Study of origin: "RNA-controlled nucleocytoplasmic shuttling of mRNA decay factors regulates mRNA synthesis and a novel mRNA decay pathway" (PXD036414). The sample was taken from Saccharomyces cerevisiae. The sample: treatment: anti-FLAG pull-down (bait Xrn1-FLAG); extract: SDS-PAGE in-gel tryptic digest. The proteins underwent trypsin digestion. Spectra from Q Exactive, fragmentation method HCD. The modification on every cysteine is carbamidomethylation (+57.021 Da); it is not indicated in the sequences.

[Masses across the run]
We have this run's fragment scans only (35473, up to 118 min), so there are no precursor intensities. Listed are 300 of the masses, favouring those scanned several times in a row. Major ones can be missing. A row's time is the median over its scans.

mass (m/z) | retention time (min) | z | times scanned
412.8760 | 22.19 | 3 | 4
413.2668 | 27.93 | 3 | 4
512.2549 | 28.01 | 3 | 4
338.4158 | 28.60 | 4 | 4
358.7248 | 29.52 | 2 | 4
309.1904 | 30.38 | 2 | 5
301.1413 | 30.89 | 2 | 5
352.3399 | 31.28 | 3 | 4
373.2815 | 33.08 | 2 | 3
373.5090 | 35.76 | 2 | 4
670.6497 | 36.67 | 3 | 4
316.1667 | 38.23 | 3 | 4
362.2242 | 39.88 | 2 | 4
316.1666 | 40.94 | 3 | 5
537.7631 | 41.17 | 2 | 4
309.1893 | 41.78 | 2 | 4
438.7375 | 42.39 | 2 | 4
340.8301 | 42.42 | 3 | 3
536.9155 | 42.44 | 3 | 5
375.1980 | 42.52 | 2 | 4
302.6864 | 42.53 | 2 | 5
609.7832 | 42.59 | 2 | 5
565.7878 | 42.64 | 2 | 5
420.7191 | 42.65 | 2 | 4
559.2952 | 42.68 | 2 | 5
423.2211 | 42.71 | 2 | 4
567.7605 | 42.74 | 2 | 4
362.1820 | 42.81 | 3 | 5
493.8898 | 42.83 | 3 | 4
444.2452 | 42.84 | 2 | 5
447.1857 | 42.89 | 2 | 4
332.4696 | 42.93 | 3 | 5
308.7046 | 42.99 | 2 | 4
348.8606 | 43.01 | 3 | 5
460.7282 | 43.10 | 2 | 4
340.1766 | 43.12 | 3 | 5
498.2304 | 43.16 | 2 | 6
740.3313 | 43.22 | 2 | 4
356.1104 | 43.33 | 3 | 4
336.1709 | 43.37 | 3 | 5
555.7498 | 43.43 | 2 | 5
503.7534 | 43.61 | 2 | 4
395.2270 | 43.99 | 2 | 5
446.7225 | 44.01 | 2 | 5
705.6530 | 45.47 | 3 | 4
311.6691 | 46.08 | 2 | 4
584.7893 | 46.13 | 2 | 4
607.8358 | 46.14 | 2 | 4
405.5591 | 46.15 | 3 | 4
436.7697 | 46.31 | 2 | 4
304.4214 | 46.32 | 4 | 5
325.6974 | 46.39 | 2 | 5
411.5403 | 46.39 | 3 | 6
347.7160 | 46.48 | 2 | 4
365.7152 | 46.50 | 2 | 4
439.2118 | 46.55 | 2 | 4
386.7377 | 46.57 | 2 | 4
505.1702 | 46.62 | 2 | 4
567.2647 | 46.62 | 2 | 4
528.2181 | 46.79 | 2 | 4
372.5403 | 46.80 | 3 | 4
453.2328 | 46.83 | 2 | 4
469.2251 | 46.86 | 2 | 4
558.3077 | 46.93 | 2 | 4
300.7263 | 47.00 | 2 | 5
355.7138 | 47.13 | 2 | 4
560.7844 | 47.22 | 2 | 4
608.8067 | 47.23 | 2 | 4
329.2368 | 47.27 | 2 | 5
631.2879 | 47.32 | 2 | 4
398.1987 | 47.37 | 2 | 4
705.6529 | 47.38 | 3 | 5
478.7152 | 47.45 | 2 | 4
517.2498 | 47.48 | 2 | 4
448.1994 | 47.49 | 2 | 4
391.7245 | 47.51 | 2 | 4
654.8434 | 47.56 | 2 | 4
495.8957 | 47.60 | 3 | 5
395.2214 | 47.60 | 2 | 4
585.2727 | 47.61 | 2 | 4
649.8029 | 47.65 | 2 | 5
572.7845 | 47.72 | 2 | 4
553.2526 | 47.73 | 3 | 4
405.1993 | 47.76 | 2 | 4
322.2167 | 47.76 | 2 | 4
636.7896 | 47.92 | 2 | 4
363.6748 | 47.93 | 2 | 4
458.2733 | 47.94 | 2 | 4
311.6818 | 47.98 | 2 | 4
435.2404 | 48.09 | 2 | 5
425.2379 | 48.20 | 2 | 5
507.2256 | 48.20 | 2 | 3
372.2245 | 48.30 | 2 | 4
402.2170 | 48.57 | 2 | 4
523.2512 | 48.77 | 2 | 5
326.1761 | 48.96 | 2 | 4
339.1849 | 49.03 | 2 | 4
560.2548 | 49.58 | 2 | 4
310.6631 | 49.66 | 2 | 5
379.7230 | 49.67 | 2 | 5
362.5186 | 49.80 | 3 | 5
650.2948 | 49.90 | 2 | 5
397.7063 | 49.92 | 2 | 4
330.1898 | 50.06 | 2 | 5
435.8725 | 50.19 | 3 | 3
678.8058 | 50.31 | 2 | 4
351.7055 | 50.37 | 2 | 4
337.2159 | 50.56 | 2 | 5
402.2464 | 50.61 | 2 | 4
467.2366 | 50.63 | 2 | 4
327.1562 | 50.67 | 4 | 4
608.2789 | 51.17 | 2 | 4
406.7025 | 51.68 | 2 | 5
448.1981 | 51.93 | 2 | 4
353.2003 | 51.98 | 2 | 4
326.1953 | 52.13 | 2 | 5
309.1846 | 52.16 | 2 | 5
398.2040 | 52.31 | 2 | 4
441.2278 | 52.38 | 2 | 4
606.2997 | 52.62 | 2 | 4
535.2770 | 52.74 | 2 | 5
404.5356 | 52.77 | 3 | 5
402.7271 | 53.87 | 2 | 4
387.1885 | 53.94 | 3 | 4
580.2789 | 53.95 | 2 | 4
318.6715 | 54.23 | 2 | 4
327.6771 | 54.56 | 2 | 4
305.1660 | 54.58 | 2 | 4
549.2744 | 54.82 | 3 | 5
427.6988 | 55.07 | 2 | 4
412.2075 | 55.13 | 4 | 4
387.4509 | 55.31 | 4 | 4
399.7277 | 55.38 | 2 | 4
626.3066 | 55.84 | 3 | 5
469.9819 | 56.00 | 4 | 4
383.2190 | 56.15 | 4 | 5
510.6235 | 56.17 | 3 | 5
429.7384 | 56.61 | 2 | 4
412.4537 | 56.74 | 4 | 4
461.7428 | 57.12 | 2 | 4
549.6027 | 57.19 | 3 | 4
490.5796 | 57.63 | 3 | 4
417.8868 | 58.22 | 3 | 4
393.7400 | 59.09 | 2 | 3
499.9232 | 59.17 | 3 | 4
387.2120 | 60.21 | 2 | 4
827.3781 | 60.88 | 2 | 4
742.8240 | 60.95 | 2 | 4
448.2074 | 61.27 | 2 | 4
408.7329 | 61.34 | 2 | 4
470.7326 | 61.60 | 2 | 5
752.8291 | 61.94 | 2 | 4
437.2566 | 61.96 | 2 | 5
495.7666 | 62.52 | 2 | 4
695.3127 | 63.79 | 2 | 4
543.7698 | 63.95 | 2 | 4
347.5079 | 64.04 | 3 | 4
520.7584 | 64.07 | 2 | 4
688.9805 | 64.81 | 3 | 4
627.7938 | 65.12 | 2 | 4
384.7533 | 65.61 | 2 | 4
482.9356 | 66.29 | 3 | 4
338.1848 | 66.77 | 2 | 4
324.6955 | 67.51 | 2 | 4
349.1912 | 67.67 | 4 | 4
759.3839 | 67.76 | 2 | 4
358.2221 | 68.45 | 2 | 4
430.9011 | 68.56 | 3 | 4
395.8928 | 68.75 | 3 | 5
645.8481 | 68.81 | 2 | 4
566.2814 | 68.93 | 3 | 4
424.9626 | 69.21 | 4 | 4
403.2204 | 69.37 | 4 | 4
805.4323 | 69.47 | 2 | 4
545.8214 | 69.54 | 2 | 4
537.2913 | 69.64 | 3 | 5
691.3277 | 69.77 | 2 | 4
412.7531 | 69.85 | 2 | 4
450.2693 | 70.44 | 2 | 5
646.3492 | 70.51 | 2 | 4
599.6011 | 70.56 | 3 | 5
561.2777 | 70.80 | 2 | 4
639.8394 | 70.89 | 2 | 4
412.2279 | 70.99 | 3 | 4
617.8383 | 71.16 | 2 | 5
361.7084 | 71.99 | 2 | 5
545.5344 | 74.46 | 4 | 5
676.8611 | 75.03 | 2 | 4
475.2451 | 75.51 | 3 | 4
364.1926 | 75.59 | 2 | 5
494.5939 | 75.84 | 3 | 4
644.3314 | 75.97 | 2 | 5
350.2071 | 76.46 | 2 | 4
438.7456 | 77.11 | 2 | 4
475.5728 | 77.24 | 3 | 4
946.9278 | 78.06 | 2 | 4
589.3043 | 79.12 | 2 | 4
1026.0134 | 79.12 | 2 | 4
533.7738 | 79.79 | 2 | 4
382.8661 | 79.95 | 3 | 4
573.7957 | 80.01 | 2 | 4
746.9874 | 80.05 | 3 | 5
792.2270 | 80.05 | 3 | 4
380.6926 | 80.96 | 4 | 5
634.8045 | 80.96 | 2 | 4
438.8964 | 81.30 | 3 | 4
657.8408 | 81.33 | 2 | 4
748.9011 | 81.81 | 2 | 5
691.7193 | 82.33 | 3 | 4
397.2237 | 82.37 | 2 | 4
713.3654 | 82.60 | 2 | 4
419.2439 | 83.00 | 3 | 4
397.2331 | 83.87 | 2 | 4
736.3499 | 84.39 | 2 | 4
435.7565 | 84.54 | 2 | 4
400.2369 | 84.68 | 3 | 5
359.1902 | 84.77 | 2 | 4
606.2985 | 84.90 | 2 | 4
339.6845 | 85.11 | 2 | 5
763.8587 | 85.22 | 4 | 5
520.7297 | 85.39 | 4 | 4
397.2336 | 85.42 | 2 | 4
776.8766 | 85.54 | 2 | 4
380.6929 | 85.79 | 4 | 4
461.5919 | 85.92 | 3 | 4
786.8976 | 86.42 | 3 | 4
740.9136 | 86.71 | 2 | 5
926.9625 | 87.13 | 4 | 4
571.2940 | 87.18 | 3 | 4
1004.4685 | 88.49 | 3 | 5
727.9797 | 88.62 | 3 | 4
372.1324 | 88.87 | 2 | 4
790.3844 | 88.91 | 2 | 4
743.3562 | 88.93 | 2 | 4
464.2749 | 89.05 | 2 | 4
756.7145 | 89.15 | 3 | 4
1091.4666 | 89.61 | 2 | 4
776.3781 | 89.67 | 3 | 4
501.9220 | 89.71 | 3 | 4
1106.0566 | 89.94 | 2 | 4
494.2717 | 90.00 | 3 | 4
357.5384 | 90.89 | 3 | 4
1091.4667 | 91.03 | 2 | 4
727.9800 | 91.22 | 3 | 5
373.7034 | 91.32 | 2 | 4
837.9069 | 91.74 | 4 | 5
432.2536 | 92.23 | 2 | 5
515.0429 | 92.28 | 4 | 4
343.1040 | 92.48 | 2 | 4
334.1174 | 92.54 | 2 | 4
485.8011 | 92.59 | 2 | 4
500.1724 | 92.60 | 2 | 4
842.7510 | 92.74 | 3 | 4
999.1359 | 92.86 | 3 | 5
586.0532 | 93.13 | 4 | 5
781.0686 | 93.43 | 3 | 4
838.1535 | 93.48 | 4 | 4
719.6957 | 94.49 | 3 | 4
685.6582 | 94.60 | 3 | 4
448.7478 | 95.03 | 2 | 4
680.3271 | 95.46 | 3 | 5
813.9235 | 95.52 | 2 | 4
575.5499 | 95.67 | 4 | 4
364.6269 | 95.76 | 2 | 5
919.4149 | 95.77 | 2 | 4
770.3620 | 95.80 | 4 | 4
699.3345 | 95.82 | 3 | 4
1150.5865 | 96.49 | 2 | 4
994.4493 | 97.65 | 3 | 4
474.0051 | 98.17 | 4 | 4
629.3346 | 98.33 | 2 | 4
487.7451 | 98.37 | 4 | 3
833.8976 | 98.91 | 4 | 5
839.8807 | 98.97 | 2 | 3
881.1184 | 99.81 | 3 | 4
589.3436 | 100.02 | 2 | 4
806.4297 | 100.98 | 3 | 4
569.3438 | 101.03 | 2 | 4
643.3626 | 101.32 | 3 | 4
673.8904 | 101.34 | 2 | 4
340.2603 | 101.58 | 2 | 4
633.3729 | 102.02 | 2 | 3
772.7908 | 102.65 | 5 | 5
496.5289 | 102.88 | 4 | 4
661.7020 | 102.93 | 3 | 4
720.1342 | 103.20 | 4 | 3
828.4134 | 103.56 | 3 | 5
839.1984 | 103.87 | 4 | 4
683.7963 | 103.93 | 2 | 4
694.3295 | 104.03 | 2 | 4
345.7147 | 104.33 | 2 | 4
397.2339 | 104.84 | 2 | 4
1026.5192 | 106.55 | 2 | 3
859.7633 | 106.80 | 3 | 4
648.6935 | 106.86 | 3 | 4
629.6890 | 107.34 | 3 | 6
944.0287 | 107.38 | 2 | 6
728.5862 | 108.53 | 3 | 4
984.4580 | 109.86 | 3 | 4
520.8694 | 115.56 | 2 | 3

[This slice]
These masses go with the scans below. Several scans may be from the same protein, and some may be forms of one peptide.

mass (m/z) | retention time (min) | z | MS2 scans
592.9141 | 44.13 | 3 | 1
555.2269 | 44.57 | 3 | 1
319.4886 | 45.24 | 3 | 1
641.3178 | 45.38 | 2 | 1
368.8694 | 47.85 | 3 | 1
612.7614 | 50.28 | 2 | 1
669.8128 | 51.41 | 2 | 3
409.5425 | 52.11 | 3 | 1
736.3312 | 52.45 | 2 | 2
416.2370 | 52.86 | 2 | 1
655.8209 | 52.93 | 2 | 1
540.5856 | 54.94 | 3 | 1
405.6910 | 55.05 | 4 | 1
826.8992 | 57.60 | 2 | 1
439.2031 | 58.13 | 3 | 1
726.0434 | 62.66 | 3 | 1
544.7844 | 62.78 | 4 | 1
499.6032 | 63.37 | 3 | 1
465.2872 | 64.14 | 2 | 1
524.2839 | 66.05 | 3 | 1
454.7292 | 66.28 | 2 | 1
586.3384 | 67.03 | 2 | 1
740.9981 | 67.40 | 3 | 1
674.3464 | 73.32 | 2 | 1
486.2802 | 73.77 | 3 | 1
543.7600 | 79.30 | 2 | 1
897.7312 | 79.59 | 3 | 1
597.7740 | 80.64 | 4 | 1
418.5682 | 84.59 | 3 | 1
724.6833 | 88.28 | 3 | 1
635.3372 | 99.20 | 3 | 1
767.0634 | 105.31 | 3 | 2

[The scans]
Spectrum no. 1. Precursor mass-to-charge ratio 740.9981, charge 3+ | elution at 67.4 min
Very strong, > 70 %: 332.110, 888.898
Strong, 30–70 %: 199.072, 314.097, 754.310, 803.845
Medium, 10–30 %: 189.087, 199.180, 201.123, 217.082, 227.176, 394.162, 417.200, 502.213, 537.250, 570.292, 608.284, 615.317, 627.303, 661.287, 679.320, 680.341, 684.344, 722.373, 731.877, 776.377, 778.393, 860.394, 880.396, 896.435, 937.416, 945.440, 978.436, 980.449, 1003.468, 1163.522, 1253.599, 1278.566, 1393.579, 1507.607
Annotated peaks:
- 189.087: a2
- 199.072: b2-H2O
- 217.082: b2
- 314.097: b3-H2O
- 332.110: b3
- 502.213: b5
- 754.310: y13^2
- 776.377: y6
- 803.845: y14^2
- 860.394: y15^2
- 880.396: y16-NH3^2
- 888.898: y16^2
- 945.440: y17^2
- 978.436: y8
- 1163.522: y10
- 1393.579: y12
- 1507.607: y13
Rank 1: DTDIGLVNDDANSDEKENEK, probability 0.99

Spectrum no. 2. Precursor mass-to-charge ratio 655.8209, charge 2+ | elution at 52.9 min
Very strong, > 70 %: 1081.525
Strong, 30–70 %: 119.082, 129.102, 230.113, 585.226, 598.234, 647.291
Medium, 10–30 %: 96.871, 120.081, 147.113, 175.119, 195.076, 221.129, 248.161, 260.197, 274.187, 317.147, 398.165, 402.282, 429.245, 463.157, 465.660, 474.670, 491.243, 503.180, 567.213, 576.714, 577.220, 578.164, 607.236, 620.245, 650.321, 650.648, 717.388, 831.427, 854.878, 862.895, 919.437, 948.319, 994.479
Annotated peaks:
- 129.102: y1-H2O
- 147.113: y1
- 230.113: b2
- 260.197: y2
- 317.147: b3
- 577.220: b5-NH3
- 717.388: y6
- 831.427: y7
- 1081.525: y9
Rank 1: TQSYNNQNTLK, probability 0.99

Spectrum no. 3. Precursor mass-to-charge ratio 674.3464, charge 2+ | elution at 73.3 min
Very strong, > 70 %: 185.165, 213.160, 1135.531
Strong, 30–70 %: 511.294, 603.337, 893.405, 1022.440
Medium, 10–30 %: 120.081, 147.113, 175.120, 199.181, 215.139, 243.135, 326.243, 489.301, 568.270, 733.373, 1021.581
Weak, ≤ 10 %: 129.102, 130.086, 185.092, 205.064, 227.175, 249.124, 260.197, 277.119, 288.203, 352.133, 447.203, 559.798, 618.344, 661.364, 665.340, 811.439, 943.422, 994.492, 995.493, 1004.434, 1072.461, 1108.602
Annotated peaks:
- 129.102: y1-H2O
- 130.086: y1-NH3
- 147.113: y1
- 185.165: a2
- 199.181: internal IL-CO
- 213.160: b2
- 215.139: internal LE-CO
- 227.175: internal IL
- 243.135: internal LE
- 260.197: y2
- 326.243: b3
- 447.203: y7^2
- 489.301: y4
- 568.270: y9^2
- 618.344: y5
- 665.340: parent-H2O^2
- 733.373: y6
- 893.405: y7
- 1004.434: y8-H2O
- 1022.440: y8
- 1135.531: y9
Rank 1: VILECDETQLK, probability 0.99

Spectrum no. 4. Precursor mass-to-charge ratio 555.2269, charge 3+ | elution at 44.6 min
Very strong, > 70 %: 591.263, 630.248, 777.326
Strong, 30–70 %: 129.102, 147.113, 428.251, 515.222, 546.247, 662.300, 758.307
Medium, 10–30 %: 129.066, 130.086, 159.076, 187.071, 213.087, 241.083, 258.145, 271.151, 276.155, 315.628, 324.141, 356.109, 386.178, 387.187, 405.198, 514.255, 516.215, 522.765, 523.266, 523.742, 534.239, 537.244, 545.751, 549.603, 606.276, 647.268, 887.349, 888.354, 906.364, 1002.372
Annotated peaks:
- 129.066: internal AG
- 129.102: y1-H2O
- 130.086: y1-NH3
- 147.113: y1
- 159.076: internal DA-CO
- 187.071: internal DA
- 258.145: y2-H2O
- 271.151: b2
- 276.155: y2
- 315.628: b5^2
- 386.178: b3
- 387.187: y3-H2O
- 405.198: y3
- 515.222: b4
- 534.239: y4
- 591.263: y5
- 630.248: b5
- 662.300: y6
- 758.307: b6
- 777.326: y7
- 887.349: b7
- 888.354: y8-H2O
- 906.364: y8
- 1002.372: b8
Rank 1: NRDEDQEDAGEEEK, probability 0.99

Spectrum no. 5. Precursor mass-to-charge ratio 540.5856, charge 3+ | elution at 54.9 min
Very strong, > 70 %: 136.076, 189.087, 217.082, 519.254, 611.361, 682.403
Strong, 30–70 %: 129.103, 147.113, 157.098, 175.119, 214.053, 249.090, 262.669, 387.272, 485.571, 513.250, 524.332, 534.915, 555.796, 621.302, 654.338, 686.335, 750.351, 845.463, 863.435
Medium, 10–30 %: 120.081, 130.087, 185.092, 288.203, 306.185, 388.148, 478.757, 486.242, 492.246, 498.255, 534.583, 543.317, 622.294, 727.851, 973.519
Annotated peaks:
- 136.076: imm Y
- 175.119: y1
- 185.092: b2-CH4SO
- 249.090: b2
- 262.669: y4^2
- 288.203: y2
- 306.185: y5^2
- 387.272: y3
- 388.148: b6^2
- 478.757: y8-NH3^2
- 519.254: parent-CH4SO^3
- 524.332: y4
- 534.583: parent-H2O^3
- 534.915: parent-NH3^3
- 555.796: y9^2
- 611.361: y5
- 654.338: y11-CH4SO^2
- 682.403: y6
- 686.335: y11^2
- 845.463: y7
- 973.519: y8
Rank 1: TM(ox)M(ox)NHQYASHVLR, probability 0.99

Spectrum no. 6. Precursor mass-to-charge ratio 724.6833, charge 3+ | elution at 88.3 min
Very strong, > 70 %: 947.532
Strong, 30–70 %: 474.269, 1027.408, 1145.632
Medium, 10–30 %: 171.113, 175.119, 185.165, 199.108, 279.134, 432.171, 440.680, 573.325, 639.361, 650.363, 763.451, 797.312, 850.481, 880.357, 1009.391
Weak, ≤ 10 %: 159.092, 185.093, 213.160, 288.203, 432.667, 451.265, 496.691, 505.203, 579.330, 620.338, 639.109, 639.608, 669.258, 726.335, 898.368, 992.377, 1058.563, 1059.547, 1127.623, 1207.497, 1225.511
Annotated peaks:
- 171.113: internal PT-CO
- 175.119: y1
- 185.093: internal PS
- 199.108: internal PT
- 288.203: y2
- 440.680: b8-H2O^2
- 451.265: y3
- 474.269: y8^2
- 505.203: b9-H2O^2
- 573.325: y10^2
- 579.330: y4
- 650.363: y5
- 669.258: b6
- 763.451: y6
- 797.312: b7
- 850.481: y7
- 880.357: b8-H2O
- 898.368: b8
- 947.532: y8
- 1009.391: b9-H2O
- 1027.408: b9
- 1127.623: y10-H2O
- 1145.632: y10
- 1207.497: b11-H2O
- 1225.511: b11
Rank 1: NTDHSNQTEPTPSLAQYLR, probability 0.99

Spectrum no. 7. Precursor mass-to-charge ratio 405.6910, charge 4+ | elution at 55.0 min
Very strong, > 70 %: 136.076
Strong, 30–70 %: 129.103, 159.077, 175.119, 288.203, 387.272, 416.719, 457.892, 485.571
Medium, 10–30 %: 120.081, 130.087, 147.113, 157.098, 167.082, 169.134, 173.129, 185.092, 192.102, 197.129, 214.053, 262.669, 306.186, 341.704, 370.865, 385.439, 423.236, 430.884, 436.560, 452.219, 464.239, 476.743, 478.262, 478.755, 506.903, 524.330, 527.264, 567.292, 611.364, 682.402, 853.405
Same neutral mass as scan 5, in a different charge state and at about the same time. The peaks in common include that scan's y1, y2, y3, y4, y4^2, y5, y5^2 and y6.
Annotated peaks:
- 136.076: imm Y
- 159.077: internal AS
- 175.119: y1
- 185.092: b2-CH4SO
- 262.669: y4^2
- 288.203: y2
- 306.186: y5^2
- 341.704: y6^2
- 370.865: y9^3
- 387.272: y3
- 423.236: y7^2
- 457.892: y11^3
- 478.262: y8-H2O^2
- 478.755: y8-NH3^2
- 506.903: y12^3
- 524.330: y4
- 611.364: y5
- 682.402: y6
Rank 1: TM(ox)M(ox)NHQYASHVLR, probability 0.99

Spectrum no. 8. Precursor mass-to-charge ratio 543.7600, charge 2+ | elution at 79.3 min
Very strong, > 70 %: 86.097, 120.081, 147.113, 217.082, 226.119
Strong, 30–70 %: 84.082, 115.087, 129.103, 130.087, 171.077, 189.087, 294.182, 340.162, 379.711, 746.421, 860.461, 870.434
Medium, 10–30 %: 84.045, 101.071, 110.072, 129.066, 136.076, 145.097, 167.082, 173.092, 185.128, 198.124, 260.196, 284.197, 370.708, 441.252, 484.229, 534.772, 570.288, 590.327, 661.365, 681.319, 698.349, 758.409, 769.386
Annotated peaks:
- 84.045: imm E-H2O
- 84.082: imm K-NH3
- 101.071: imm Q
- 120.081: imm F
- 129.103: y1-H2O
- 130.087: y1-NH3
- 147.113: y1
- 189.087: a2
- 217.082: b2
- 294.182: y2
- 441.252: y3
- 484.229: y8-H2O^2
- 570.288: y4
- 681.319: y5-NH3
- 698.349: y5
- 769.386: y6
- 870.434: y7
Rank 1: TDTAQEFFK, probability 0.99

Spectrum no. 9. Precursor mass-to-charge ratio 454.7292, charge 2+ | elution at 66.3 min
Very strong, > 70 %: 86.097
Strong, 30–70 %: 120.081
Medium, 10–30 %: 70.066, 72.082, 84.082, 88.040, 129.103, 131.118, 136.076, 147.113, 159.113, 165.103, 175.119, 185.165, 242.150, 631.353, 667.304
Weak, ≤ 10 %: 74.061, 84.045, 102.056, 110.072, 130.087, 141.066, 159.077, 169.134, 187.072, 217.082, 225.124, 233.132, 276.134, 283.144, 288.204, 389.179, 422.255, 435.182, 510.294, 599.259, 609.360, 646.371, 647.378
Annotated peaks:
- 74.061: imm T
- 84.045: imm E-H2O
- 86.097: imm L/I
- 88.040: imm D
- 102.056: imm E
- 120.081: imm F
- 175.119: y1
- 217.082: internal TD
- 225.124: b2-NH3
- 242.150: b2
- 276.134: internal QF
- 389.179: y6-H2O^2
- 667.304: y5
Rank 1: LQFETDR, probability 0.65; else another sequence or form, probability 0.35

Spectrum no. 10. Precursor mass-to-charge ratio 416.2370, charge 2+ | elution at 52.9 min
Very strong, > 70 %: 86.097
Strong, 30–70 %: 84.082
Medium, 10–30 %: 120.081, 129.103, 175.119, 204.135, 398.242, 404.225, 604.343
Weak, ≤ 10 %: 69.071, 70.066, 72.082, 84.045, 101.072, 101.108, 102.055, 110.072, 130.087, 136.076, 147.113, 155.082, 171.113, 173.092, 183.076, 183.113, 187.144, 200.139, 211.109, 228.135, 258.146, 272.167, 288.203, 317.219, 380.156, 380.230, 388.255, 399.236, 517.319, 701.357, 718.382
Annotated peaks:
- 84.045: imm Q-NH3
- 86.097: imm L/I
- 101.072: imm Q
- 175.119: y1
- 200.139: a2
- 211.109: b2-NH3
- 228.135: b2
- 404.225: y3
- 604.343: y5
- 701.357: y6-NH3
- 718.382: y6
Rank 1: INSLTQR, probability 0.98

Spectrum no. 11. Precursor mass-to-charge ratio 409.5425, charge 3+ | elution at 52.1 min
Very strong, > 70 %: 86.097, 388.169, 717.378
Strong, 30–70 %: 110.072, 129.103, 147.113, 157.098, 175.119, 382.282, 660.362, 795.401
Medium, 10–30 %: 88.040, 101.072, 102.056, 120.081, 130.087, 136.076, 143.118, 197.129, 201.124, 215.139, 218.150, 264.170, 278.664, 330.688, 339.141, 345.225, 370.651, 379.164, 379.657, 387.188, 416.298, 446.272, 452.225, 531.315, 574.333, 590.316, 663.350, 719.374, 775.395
Annotated peaks:
- 86.097: imm L/I
- 88.040: imm D
- 102.056: imm E
- 110.072: imm H
- 129.103: y1-H2O
- 130.087: y1-NH3
- 147.113: y1
- 264.170: y4-H2O^2
- 330.688: y5^2
- 339.141: b3
- 416.298: y3
- 452.225: b4
- 660.362: y5
- 775.395: y6
Rank 1: HSNIDDEIRK, probability 0.99

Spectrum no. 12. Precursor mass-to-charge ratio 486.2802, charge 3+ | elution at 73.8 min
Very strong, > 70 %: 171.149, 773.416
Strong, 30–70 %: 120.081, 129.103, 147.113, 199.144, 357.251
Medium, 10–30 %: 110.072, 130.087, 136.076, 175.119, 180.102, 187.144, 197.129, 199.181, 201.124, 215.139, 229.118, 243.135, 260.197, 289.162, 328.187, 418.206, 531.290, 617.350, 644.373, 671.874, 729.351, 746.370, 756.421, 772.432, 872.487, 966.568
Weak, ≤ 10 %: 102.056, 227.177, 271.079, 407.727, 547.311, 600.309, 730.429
Annotated peaks:
- 129.103: y1-H2O
- 130.087: y1-NH3
- 147.113: y1
- 197.129: b2-CH4SO
- 260.197: y2
- 357.251: y3
- 671.874: y12^2
- 966.568: y9
Rank 1: IM(ox)TKPGQVIDPLK selected as M+1, probability 0.80; else another sequence or form, probability 0.20

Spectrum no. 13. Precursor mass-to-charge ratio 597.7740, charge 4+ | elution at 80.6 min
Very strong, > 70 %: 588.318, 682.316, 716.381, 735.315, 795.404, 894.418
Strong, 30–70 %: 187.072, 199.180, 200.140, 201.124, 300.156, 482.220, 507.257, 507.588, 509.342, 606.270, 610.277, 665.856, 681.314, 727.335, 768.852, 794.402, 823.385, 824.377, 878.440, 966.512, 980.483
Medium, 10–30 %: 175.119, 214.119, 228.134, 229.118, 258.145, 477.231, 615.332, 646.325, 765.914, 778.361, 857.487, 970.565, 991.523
Annotated peaks:
- 258.145: y2-NH3
- 477.231: y4
- 606.270: y5
- 727.335: b13^2
- 735.315: y6
- 768.852: b14-H2O^2
Rank 1: KGNVGDTKDEFFDTVEESDQK, probability 0.60; else another sequence or form, probability 0.40
Likely co-fragmented peptide: GGVGQLAQFCR, 2+, precursor 596.80. Ions: y1 175.119, b3 214.119, y3 482.220, y4 610.277, y5 681.314, y6 794.402

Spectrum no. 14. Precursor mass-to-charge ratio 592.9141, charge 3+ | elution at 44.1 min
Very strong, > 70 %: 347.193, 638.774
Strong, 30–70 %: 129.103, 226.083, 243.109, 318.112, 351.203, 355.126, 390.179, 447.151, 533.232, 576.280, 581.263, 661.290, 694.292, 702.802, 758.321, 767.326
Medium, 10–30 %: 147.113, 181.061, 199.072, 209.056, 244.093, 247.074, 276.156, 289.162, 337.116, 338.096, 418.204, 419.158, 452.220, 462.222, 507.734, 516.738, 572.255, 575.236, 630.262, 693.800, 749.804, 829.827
Annotated peaks:
- 226.083: b2-H2O
- 244.093: b2
- 289.162: y2
- 355.126: b3-H2O
- 418.204: y3
- 452.220: y7^2
- 507.734: y8-H2O^2
- 516.738: y8^2
- 533.232: y4
- 572.255: y9-H2O^2
- 581.263: y9^2
- 630.262: y10-NH3^2
- 638.774: y10^2
- 661.290: y5
- 693.800: y11-H2O^2
- 694.292: y11-NH3^2
- 702.802: y11^2
- 758.321: y12-H2O^2
- 767.326: y12^2
Rank 1: ENEQDEENKQDENR, probability 0.99

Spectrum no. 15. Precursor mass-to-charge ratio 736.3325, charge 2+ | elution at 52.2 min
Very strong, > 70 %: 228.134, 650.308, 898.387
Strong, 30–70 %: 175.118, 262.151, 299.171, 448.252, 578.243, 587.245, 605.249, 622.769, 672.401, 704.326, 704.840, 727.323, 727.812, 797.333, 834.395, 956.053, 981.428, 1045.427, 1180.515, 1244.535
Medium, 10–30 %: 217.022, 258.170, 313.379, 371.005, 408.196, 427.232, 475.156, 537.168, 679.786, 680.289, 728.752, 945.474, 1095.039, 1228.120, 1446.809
Annotated peaks:
- 175.118: y1
- 228.134: b2
- 262.151: y2
- 299.171: b3
- 427.232: b4
- 448.252: y4
- 578.243: y10-H2O^2
- 587.245: y10^2
- 622.769: y11^2
- 650.308: y6
- 679.786: y12^2
- 680.289: y12^2 iso1
- 704.326: parent-CH4SO^2
- 727.323: parent-H2O^2
- 727.812: parent-NH3^2
- 797.333: y7
- 834.395: y8-CH4SO
- 898.387: y8
- 981.428: y9-CH4SO
- 1045.427: y9
- 1244.535: y11
Rank 1: LNAQM(ox)TM(ox)SDSVSR, probability 0.99

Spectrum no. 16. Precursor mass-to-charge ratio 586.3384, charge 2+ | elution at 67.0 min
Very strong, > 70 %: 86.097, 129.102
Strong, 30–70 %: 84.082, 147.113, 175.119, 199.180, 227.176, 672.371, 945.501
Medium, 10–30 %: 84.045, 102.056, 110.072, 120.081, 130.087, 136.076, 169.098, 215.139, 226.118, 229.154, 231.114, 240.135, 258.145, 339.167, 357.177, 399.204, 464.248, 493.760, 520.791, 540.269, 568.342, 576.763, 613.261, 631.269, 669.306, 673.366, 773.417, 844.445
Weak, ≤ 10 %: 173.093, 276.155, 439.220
Annotated peaks:
- 84.082: imm K-NH3
- 86.097: imm L/I
- 129.102: y1-H2O
- 130.087: y1-NH3
- 147.113: y1
- 173.093: internal TA
- 199.180: a2
- 215.139: internal LT
- 227.176: b2
- 464.248: y9-H2O^2
- 520.791: y10-H2O^2
- 672.371: y6
- 773.417: y7
- 945.501: y9
Rank 1: LLTATPNSINK, probability 0.99

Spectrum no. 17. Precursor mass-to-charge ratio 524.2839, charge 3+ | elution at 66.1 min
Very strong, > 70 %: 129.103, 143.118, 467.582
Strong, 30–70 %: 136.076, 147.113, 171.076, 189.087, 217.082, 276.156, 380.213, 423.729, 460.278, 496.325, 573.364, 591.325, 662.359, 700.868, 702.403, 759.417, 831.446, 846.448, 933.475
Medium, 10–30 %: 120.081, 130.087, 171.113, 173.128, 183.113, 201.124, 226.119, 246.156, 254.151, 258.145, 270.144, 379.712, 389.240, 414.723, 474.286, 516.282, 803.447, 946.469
Annotated peaks:
- 129.103: y1-H2O
- 130.087: y1-NH3
- 143.118: a2
- 147.113: y1
- 171.113: b2
- 254.151: b5-NH3^2
- 258.145: y2-H2O
- 276.156: y2
- 389.240: y3
- 460.278: y4
- 467.582: y12^3
- 573.364: y5
- 700.868: y12^2
- 702.403: y6
- 831.446: y7
- 946.469: y8
Rank 1: AVPQKTDEELAIEK, probability 0.99

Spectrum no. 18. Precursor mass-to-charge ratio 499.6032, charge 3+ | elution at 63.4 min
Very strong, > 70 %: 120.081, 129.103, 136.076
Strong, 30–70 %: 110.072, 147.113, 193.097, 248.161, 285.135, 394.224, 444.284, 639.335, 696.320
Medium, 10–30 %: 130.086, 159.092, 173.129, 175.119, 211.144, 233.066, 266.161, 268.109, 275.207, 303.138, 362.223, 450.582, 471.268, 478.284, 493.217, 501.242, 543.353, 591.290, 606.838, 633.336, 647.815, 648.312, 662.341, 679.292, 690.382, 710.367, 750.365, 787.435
Annotated peaks:
- 110.072: imm H
- 120.081: imm F
- 129.103: y1-H2O
- 130.086: y1-NH3
- 147.113: y1
- 248.161: y2
- 266.161: internal HK
- 285.135: b2
- 362.223: y7-CH4SO^2
- 394.224: y7^2
- 444.284: y4
- 450.582: y12^3
- 543.353: y5
- 606.838: y11^2
- 639.335: b5
- 690.382: y6
- 710.367: b6
- 787.435: y7
Rank 1: FHKPEAPM(ox)VPVTK, probability 0.99

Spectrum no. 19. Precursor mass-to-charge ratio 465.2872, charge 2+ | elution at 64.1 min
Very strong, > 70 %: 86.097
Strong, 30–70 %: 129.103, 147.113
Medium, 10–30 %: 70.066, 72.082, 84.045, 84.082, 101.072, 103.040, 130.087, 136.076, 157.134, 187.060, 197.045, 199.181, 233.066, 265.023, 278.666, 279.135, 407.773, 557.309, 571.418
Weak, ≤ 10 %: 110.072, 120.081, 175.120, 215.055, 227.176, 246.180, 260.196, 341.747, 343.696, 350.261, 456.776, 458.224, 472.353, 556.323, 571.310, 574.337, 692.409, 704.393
Annotated peaks:
- 72.082: imm V
- 84.082: imm K-NH3
- 86.097: imm L/I
- 129.103: y1-H2O
- 130.087: y1-NH3
- 147.113: y1
- 199.181: internal IL-CO
- 227.176: internal IL
- 246.180: y2
- 341.747: y6-NH3^2
- 350.261: y6^2
- 407.773: y7^2
- 456.776: parent-NH3^2
- 458.224: b4
- 472.353: y4
- 571.310: b5
- 571.418: y5
Rank 1: DDKVILVK, probability 0.99

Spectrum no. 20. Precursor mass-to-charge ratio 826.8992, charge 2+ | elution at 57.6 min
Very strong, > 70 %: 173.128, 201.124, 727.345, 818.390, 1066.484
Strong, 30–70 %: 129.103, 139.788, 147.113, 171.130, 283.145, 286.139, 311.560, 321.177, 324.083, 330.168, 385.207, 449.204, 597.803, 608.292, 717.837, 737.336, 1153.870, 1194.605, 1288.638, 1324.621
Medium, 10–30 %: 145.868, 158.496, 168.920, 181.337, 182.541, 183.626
Annotated peaks:
- 129.103: y1-H2O
- 147.113: y1
- 173.128: a2
- 201.124: b2
- 321.177: y3
- 330.168: b3
- 597.803: y11^2
- 608.292: y6
- 717.837: y13-H2O^2
- 737.336: y7
- 818.390: parent-NH3^2
- 1066.484: y10
- 1194.605: y11
Rank 1: SIEEKDTLEGTESSK, probability 0.99

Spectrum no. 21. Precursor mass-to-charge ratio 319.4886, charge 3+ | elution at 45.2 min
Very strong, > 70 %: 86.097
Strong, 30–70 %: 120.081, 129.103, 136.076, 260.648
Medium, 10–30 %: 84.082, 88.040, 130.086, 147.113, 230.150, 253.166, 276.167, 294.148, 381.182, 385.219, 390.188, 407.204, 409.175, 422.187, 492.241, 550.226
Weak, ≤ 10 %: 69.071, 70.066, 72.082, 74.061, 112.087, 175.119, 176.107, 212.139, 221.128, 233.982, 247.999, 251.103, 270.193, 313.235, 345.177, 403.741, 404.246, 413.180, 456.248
Annotated peaks:
- 74.061: y1^2
- 84.082: imm K-NH3
- 86.097: imm L/I
- 88.040: imm D
- 112.087: imm R-NH3
- 129.103: y1-H2O
- 130.086: y1-NH3
- 136.076: imm Y
- 147.113: y1
- 230.150: y2-CH4SO
- 253.166: b2-NH3
- 270.193: b2
- 294.148: y2
- 345.177: y3-CH4SO
- 385.219: b3
- 390.188: y6-CH4SO^2
- 409.175: y3
- 413.180: y6-H2O^2
- 422.187: y6^2
- 550.226: internal RDYD
Rank 1: IRDYDM(ox)K, probability 0.99

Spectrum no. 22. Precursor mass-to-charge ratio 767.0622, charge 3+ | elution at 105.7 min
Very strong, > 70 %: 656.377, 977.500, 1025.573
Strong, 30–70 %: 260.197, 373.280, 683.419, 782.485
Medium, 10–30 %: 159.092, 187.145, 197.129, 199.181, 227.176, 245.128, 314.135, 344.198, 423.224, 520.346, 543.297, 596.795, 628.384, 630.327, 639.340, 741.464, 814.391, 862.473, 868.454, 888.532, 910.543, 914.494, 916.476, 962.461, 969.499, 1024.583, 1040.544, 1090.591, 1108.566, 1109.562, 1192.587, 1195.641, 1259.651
Annotated peaks:
- 159.092: imm W
- 187.145: y3^2
- 199.181: internal LL-CO
- 227.176: internal LL
- 260.197: y2
- 314.135: internal PDT
- 373.280: y3
- 520.346: y4
- 543.297: b4
- 628.384: a5
- 630.327: y10^2
- 639.340: b5-NH3
- 656.377: b5
- 683.419: y5
- 782.485: y6
- 868.454: b7
- 910.543: y7
- 969.499: b8
- 1025.573: y8
- 1040.544: b9
- 1109.562: b10-H2O
- 1195.641: y10-CH4SO
- 1259.651: y10
Rank 1: KWDLLPDTASM(ox)DQVYFILK, probability 0.99

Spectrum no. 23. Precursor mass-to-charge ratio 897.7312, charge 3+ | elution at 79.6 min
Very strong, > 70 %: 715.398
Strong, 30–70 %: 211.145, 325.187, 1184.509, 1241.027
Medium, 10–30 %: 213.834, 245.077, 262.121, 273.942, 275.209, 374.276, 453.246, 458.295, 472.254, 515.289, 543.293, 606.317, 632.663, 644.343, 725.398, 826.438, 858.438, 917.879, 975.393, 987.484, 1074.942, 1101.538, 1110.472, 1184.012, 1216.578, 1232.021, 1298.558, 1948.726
Annotated peaks:
- 211.145: b2
- 245.077: internal DE
- 262.121: internal NF
- 275.209: y2
- 325.187: b3
- 374.276: y3
- 472.254: b4
- 543.293: b5
- 644.343: b6
- 715.398: y6
- 725.398: b7-H2O
- 826.438: y7-NH3
- 858.438: b8
- 987.484: b9
- 1074.942: y18^2
- 1101.538: y9
- 1110.472: y19^2
- 1184.012: y20^2
- 1184.509: y20^2 iso1
- 1216.578: y10
- 1232.021: y21-H2O^2
- 1241.027: y21^2
Rank 1: PINFATVDEEDDEDEEQPEDVKK, probability 0.99

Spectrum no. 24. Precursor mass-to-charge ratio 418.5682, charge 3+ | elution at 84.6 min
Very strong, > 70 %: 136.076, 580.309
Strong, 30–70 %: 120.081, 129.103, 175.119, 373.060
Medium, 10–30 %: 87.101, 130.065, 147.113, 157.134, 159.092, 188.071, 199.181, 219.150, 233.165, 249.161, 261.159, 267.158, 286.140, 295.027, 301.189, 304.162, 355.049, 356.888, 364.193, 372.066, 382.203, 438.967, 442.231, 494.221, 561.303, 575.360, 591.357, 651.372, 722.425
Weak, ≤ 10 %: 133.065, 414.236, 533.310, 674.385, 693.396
Annotated peaks:
- 120.081: imm F
- 136.076: imm Y
- 175.119: y1
- 286.140: internal DGI
- 304.162: y2
- 414.236: internal KDGI
- 533.310: a5
- 561.303: b5
- 580.309: y4
- 674.385: b6
- 693.396: y5
Rank 1: FKDGIIYLER, probability 0.90

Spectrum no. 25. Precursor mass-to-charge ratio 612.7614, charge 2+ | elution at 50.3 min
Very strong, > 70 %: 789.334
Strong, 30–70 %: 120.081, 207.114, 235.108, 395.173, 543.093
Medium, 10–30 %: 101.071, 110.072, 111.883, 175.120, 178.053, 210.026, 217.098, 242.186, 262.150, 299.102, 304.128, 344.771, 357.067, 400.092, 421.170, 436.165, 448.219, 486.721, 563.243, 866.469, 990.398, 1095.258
Annotated peaks:
- 120.081: imm F
- 175.120: y1
- 207.114: a2
- 217.098: b2-H2O
- 235.108: b2
- 262.150: y2
- 304.128: b3-H2O
- 395.173: y7^2
- 448.219: y4
- 563.243: y5
- 789.334: y7
- 990.398: y9
Rank 1: FSSNPEN(deam)GESR, probability 0.98

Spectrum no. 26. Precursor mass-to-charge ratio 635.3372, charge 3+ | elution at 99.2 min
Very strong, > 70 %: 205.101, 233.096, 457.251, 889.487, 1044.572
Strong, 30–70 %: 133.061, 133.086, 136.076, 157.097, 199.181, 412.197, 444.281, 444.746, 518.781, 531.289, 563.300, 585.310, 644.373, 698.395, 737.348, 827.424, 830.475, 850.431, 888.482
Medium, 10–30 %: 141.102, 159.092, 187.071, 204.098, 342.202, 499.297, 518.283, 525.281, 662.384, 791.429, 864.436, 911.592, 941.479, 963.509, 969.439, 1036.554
Annotated peaks:
- 457.251: y4
- 518.781: y9-H2O^2
- 585.310: y5
- 698.395: y6
- 737.348: b6
- 850.431: b7
- 941.479: y8
- 963.509: b8
- 1036.554: y9-H2O
Rank 1: IHEVEEILNELQPNAR, probability 0.90

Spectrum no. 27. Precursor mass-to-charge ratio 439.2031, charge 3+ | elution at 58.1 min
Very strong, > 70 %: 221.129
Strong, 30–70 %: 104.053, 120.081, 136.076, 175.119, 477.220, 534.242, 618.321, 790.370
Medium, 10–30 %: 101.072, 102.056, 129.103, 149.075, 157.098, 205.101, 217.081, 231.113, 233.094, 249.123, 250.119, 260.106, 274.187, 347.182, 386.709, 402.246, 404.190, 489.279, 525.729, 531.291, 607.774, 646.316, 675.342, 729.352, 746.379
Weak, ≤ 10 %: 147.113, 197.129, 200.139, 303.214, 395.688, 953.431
Annotated peaks:
- 102.056: imm E
- 120.081: imm F
- 136.076: imm Y
- 175.119: y1
- 221.129: a2
- 231.113: b2-H2O
- 249.123: b2
- 303.214: y2
- 395.688: y6^2
- 477.220: y7^2
- 525.729: y8-NH3^2
- 534.242: y8^2
- 607.774: y9^2
- 675.342: y5
- 790.370: y6
- 953.431: y7
Rank 1: TFNYDNEEKR, probability 0.99

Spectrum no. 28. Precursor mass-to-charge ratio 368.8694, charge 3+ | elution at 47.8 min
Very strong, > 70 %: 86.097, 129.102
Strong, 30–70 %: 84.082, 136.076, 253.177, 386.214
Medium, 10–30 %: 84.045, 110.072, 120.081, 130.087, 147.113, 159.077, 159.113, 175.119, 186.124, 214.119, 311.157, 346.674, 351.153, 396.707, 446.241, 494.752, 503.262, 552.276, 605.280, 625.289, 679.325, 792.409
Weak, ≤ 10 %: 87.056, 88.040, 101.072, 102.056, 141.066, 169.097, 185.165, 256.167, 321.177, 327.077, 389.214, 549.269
Annotated peaks:
- 84.082: imm K-NH3
- 86.097: imm L/I
- 87.056: imm N
- 88.040: imm D
- 129.102: y1-H2O
- 130.087: y1-NH3
- 147.113: y1
- 186.124: a2
- 214.119: b2
- 321.177: y3
- 396.707: y7^2
- 446.241: y8^2
- 494.752: y9-NH3^2
- 503.262: y9^2
- 679.325: y6
- 792.409: y7
Rank 1: VNVIDKDSSK, probability 0.99

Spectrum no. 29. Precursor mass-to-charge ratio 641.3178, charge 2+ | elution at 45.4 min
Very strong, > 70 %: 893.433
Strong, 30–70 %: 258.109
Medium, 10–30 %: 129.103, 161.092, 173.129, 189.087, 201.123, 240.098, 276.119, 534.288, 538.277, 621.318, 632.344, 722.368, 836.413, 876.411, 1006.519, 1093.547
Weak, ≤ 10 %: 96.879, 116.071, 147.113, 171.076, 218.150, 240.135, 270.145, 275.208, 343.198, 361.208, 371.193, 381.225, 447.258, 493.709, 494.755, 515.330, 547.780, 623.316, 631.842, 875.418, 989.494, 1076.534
Annotated peaks:
- 129.103: y1-H2O
- 147.113: y1
- 161.092: a2
- 171.076: b2-H2O
- 189.087: b2
- 201.123: y2-NH3
- 218.150: y2
- 258.109: b3-H2O
- 276.119: b3
- 371.193: b4-H2O
- 447.258: y4
- 494.755: y10-H2O^2
- 534.288: y5
- 538.277: y11-H2O^2
- 621.318: y6
- 722.368: y7
- 836.413: y8
- 875.418: y9-H2O
- 876.411: y9-NH3
- 893.433: y9
- 989.494: y10-NH3
- 1006.519: y10
- 1076.534: y11-NH3
- 1093.547: y11
Rank 1: TSSLGNTSSTQAK, probability 0.99

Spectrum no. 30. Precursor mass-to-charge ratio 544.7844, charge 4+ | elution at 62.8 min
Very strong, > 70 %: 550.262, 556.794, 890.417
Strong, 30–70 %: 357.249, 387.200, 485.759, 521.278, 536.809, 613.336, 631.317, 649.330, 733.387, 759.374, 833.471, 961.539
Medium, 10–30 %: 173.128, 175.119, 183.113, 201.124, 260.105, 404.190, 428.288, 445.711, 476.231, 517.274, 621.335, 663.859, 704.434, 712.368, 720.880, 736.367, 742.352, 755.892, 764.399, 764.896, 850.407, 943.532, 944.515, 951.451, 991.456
Annotated peaks:
- 173.128: internal SL-CO
- 175.119: y1
- 183.113: internal SL-H2O
- 201.124: internal SL
- 387.200: b3
- 476.231: b8^2
- 485.759: y8^2
- 521.278: y9^2
- 550.262: b4
- 556.794: y10^2
- 613.336: y11^2
- 621.335: a5
- 631.317: b5-H2O
- 649.330: b5
- 663.859: y12^2
- 712.368: y13-NH3^2
- 720.880: y13^2
- 736.367: b6
- 755.892: y14-NH3^2
- 764.399: y14^2
- 764.896: y14^2 iso1
- 850.407: b7
- 951.451: b8
Rank 1: RTEYVSNTIAAHDNTSLKR, probability 0.99
Likely co-fragmented peptide: KQEYIAPIK, 2+, precursor 545.32. Ions: y3 357.249, y4 428.288, y6 704.434, b6 733.387, y7 833.471, y8 961.539

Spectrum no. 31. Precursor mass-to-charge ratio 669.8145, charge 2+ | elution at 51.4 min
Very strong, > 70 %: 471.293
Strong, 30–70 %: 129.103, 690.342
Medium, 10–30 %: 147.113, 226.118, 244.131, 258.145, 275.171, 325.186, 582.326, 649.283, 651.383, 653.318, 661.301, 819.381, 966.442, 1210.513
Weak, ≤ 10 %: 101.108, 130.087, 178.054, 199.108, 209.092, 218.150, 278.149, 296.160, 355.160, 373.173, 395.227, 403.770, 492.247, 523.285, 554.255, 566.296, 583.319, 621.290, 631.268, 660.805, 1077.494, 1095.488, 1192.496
Annotated peaks:
- 101.108: a1
- 129.103: y1-H2O
- 130.087: y1-NH3
- 147.113: y1
- 218.150: y2
- 226.118: b2-H2O
- 244.131: b2
- 355.160: b3-H2O
- 373.173: b3
- 621.290: a5
- 631.268: b5-H2O
- 649.283: b5
- 660.805: parent-H2O^2
- 661.301: parent-NH3^2
- 690.342: y7
- 819.381: y8
- 966.442: y9
- 1077.494: y10-H2O
- 1095.488: y10
- 1192.496: b11
- 1210.513: y11
Rank 1: KDEFEPSSNSAK, probability 0.99

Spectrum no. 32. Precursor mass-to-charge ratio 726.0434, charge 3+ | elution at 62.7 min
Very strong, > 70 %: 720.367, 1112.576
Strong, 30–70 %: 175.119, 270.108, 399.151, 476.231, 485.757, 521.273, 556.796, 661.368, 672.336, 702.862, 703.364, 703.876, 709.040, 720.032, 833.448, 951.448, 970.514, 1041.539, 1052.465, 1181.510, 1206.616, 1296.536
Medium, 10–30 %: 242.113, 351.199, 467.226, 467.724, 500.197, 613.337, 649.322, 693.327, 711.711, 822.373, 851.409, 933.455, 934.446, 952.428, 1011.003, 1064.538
Same neutral mass as scan 30, in a different charge state and at about the same time. Shared peaks include that scan's b5, b8, b8^2, y1, y8^2, y9^2, y10^2 and y11^2.
Annotated peaks:
- 175.119: y1
- 351.199: y6-NH3^2
- 467.226: b8-H2O^2
- 467.724: b8-NH3^2
- 476.231: b8^2
- 485.757: y8^2
- 521.273: y9^2
- 556.796: y10^2
- 613.337: y11^2
- 649.322: b5
- 672.336: b12^2
- 720.032: parent-H2O^3
- 720.367: parent-NH3^3
- 833.448: y7
- 933.455: b8-H2O
- 951.448: b8
- 970.514: y8
- 1041.539: y9
- 1064.538: b9
- 1112.576: y10
- 1206.616: b11
Rank 1: RTEYVSNTIAAHDNTSLKR, probability 0.90

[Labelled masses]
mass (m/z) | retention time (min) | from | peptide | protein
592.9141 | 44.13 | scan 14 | ENEQDEENKQDENR | PAF1
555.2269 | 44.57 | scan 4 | NRDEDQEDAGEEEK | MRD1
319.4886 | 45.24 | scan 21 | IRDYDM(ox)K | PAF1
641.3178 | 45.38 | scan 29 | TSSLGNTSSTQAK | SEG1
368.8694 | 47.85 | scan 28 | VNVIDKDSSK | UTP14
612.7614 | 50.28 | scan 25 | FSSNPEN(deam)GESR | SEG1
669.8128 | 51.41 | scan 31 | KDEFEPSSNSAK | NOP9
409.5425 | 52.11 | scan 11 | HSNIDDEIRK | MRD1
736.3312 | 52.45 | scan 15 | LNAQM(ox)TM(ox)SDSVSR | SEG1
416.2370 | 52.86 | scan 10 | INSLTQR | SEG1 (or a close relative)
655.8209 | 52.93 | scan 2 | TQSYNNQNTLK | POP1
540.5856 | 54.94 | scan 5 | TM(ox)M(ox)NHQYASHVLR | NOP9
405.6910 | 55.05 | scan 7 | TM(ox)M(ox)NHQYASHVLR | NOP9
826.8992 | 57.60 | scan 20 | SIEEKDTLEGTESSK | SEG1
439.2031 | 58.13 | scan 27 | TFNYDNEEKR | SEG1
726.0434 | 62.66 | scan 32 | RTEYVSNTIAAHDNTSLKR | PAF1
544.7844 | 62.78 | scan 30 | RTEYVSNTIAAHDNTSLKR | PAF1
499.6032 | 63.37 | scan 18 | FHKPEAPM(ox)VPVTK | SEG1
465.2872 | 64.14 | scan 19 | DDKVILVK | MRD1
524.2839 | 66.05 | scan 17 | AVPQKTDEELAIEK | MRD1
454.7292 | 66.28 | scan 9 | LQFETDR (uncertain) | SMC1, if the peptide is right
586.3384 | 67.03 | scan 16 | LLTATPNSINK | POP1
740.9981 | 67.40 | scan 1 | DTDIGLVNDDANSDEKENEK | MRD1
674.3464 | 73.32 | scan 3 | VILECDETQLK | NOP9
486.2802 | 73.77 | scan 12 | IM(ox)TKPGQVIDPLK selected as M+1 (uncertain) | UTP14, if the peptide is right
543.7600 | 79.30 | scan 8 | TDTAQEFFK | SEG1
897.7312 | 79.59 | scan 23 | PINFATVDEEDDEDEEQPEDVKK | PAF1
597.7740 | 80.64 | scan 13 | KGNVGDTKDEFFDTVEESDQK (uncertain) | SEG1, if the peptide is right
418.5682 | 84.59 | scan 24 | FKDGIIYLER | MRD1
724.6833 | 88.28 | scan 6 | NTDHSNQTEPTPSLAQYLR | SEG1
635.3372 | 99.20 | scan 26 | IHEVEEILNELQPNAR | SMC1
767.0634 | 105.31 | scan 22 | KWDLLPDTASM(ox)DQVYFILK | PAF1

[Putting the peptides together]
- Scans 1, 4, 11, 17, 19 and 24: 6 peptides of Multiple RNA-binding domain-containing protein 1 (MRD1, Q06106). These scans cover residues 138-147, 230-243, 252-271, 327-340, 530-537 and 592-601 of its 887 residues.
- Scans 2 and 16: 2 peptides of Ribonucleases P/MRP protein subunit POP1 (POP1, P41812). These scans cover residues 501-511 and 520-530 of its 875 residues.
- Scans 3, 5, 7 and 31: 3 peptides of Nucleolar protein 9 (NOP9, P47077). These scans cover residues 17-28, 113-123 and 195-207 of its 666 residues.
- Scans 6, 8, 10, 15, 18, 20, 25, 27 and 29: 9 peptides of Eisosome protein SEG1 (SEG1, Q04279). These scans cover residues 83-89, 246-258, 383-392, 461-475, 525-543, 563-575, 619-631, 797-805 and 921-931 of its 960 residues. 1 of the peptides could also come from a close relative. Scan 13 may belong here too.
- Scans 14, 21, 22, 23, 30 and 32: 5 peptides of RNA polymerase II-associated protein 1 (PAF1, P38351). These scans cover residues 120-138, 184-202, 272-278, 355-377 and 405-418 of its 445 residues.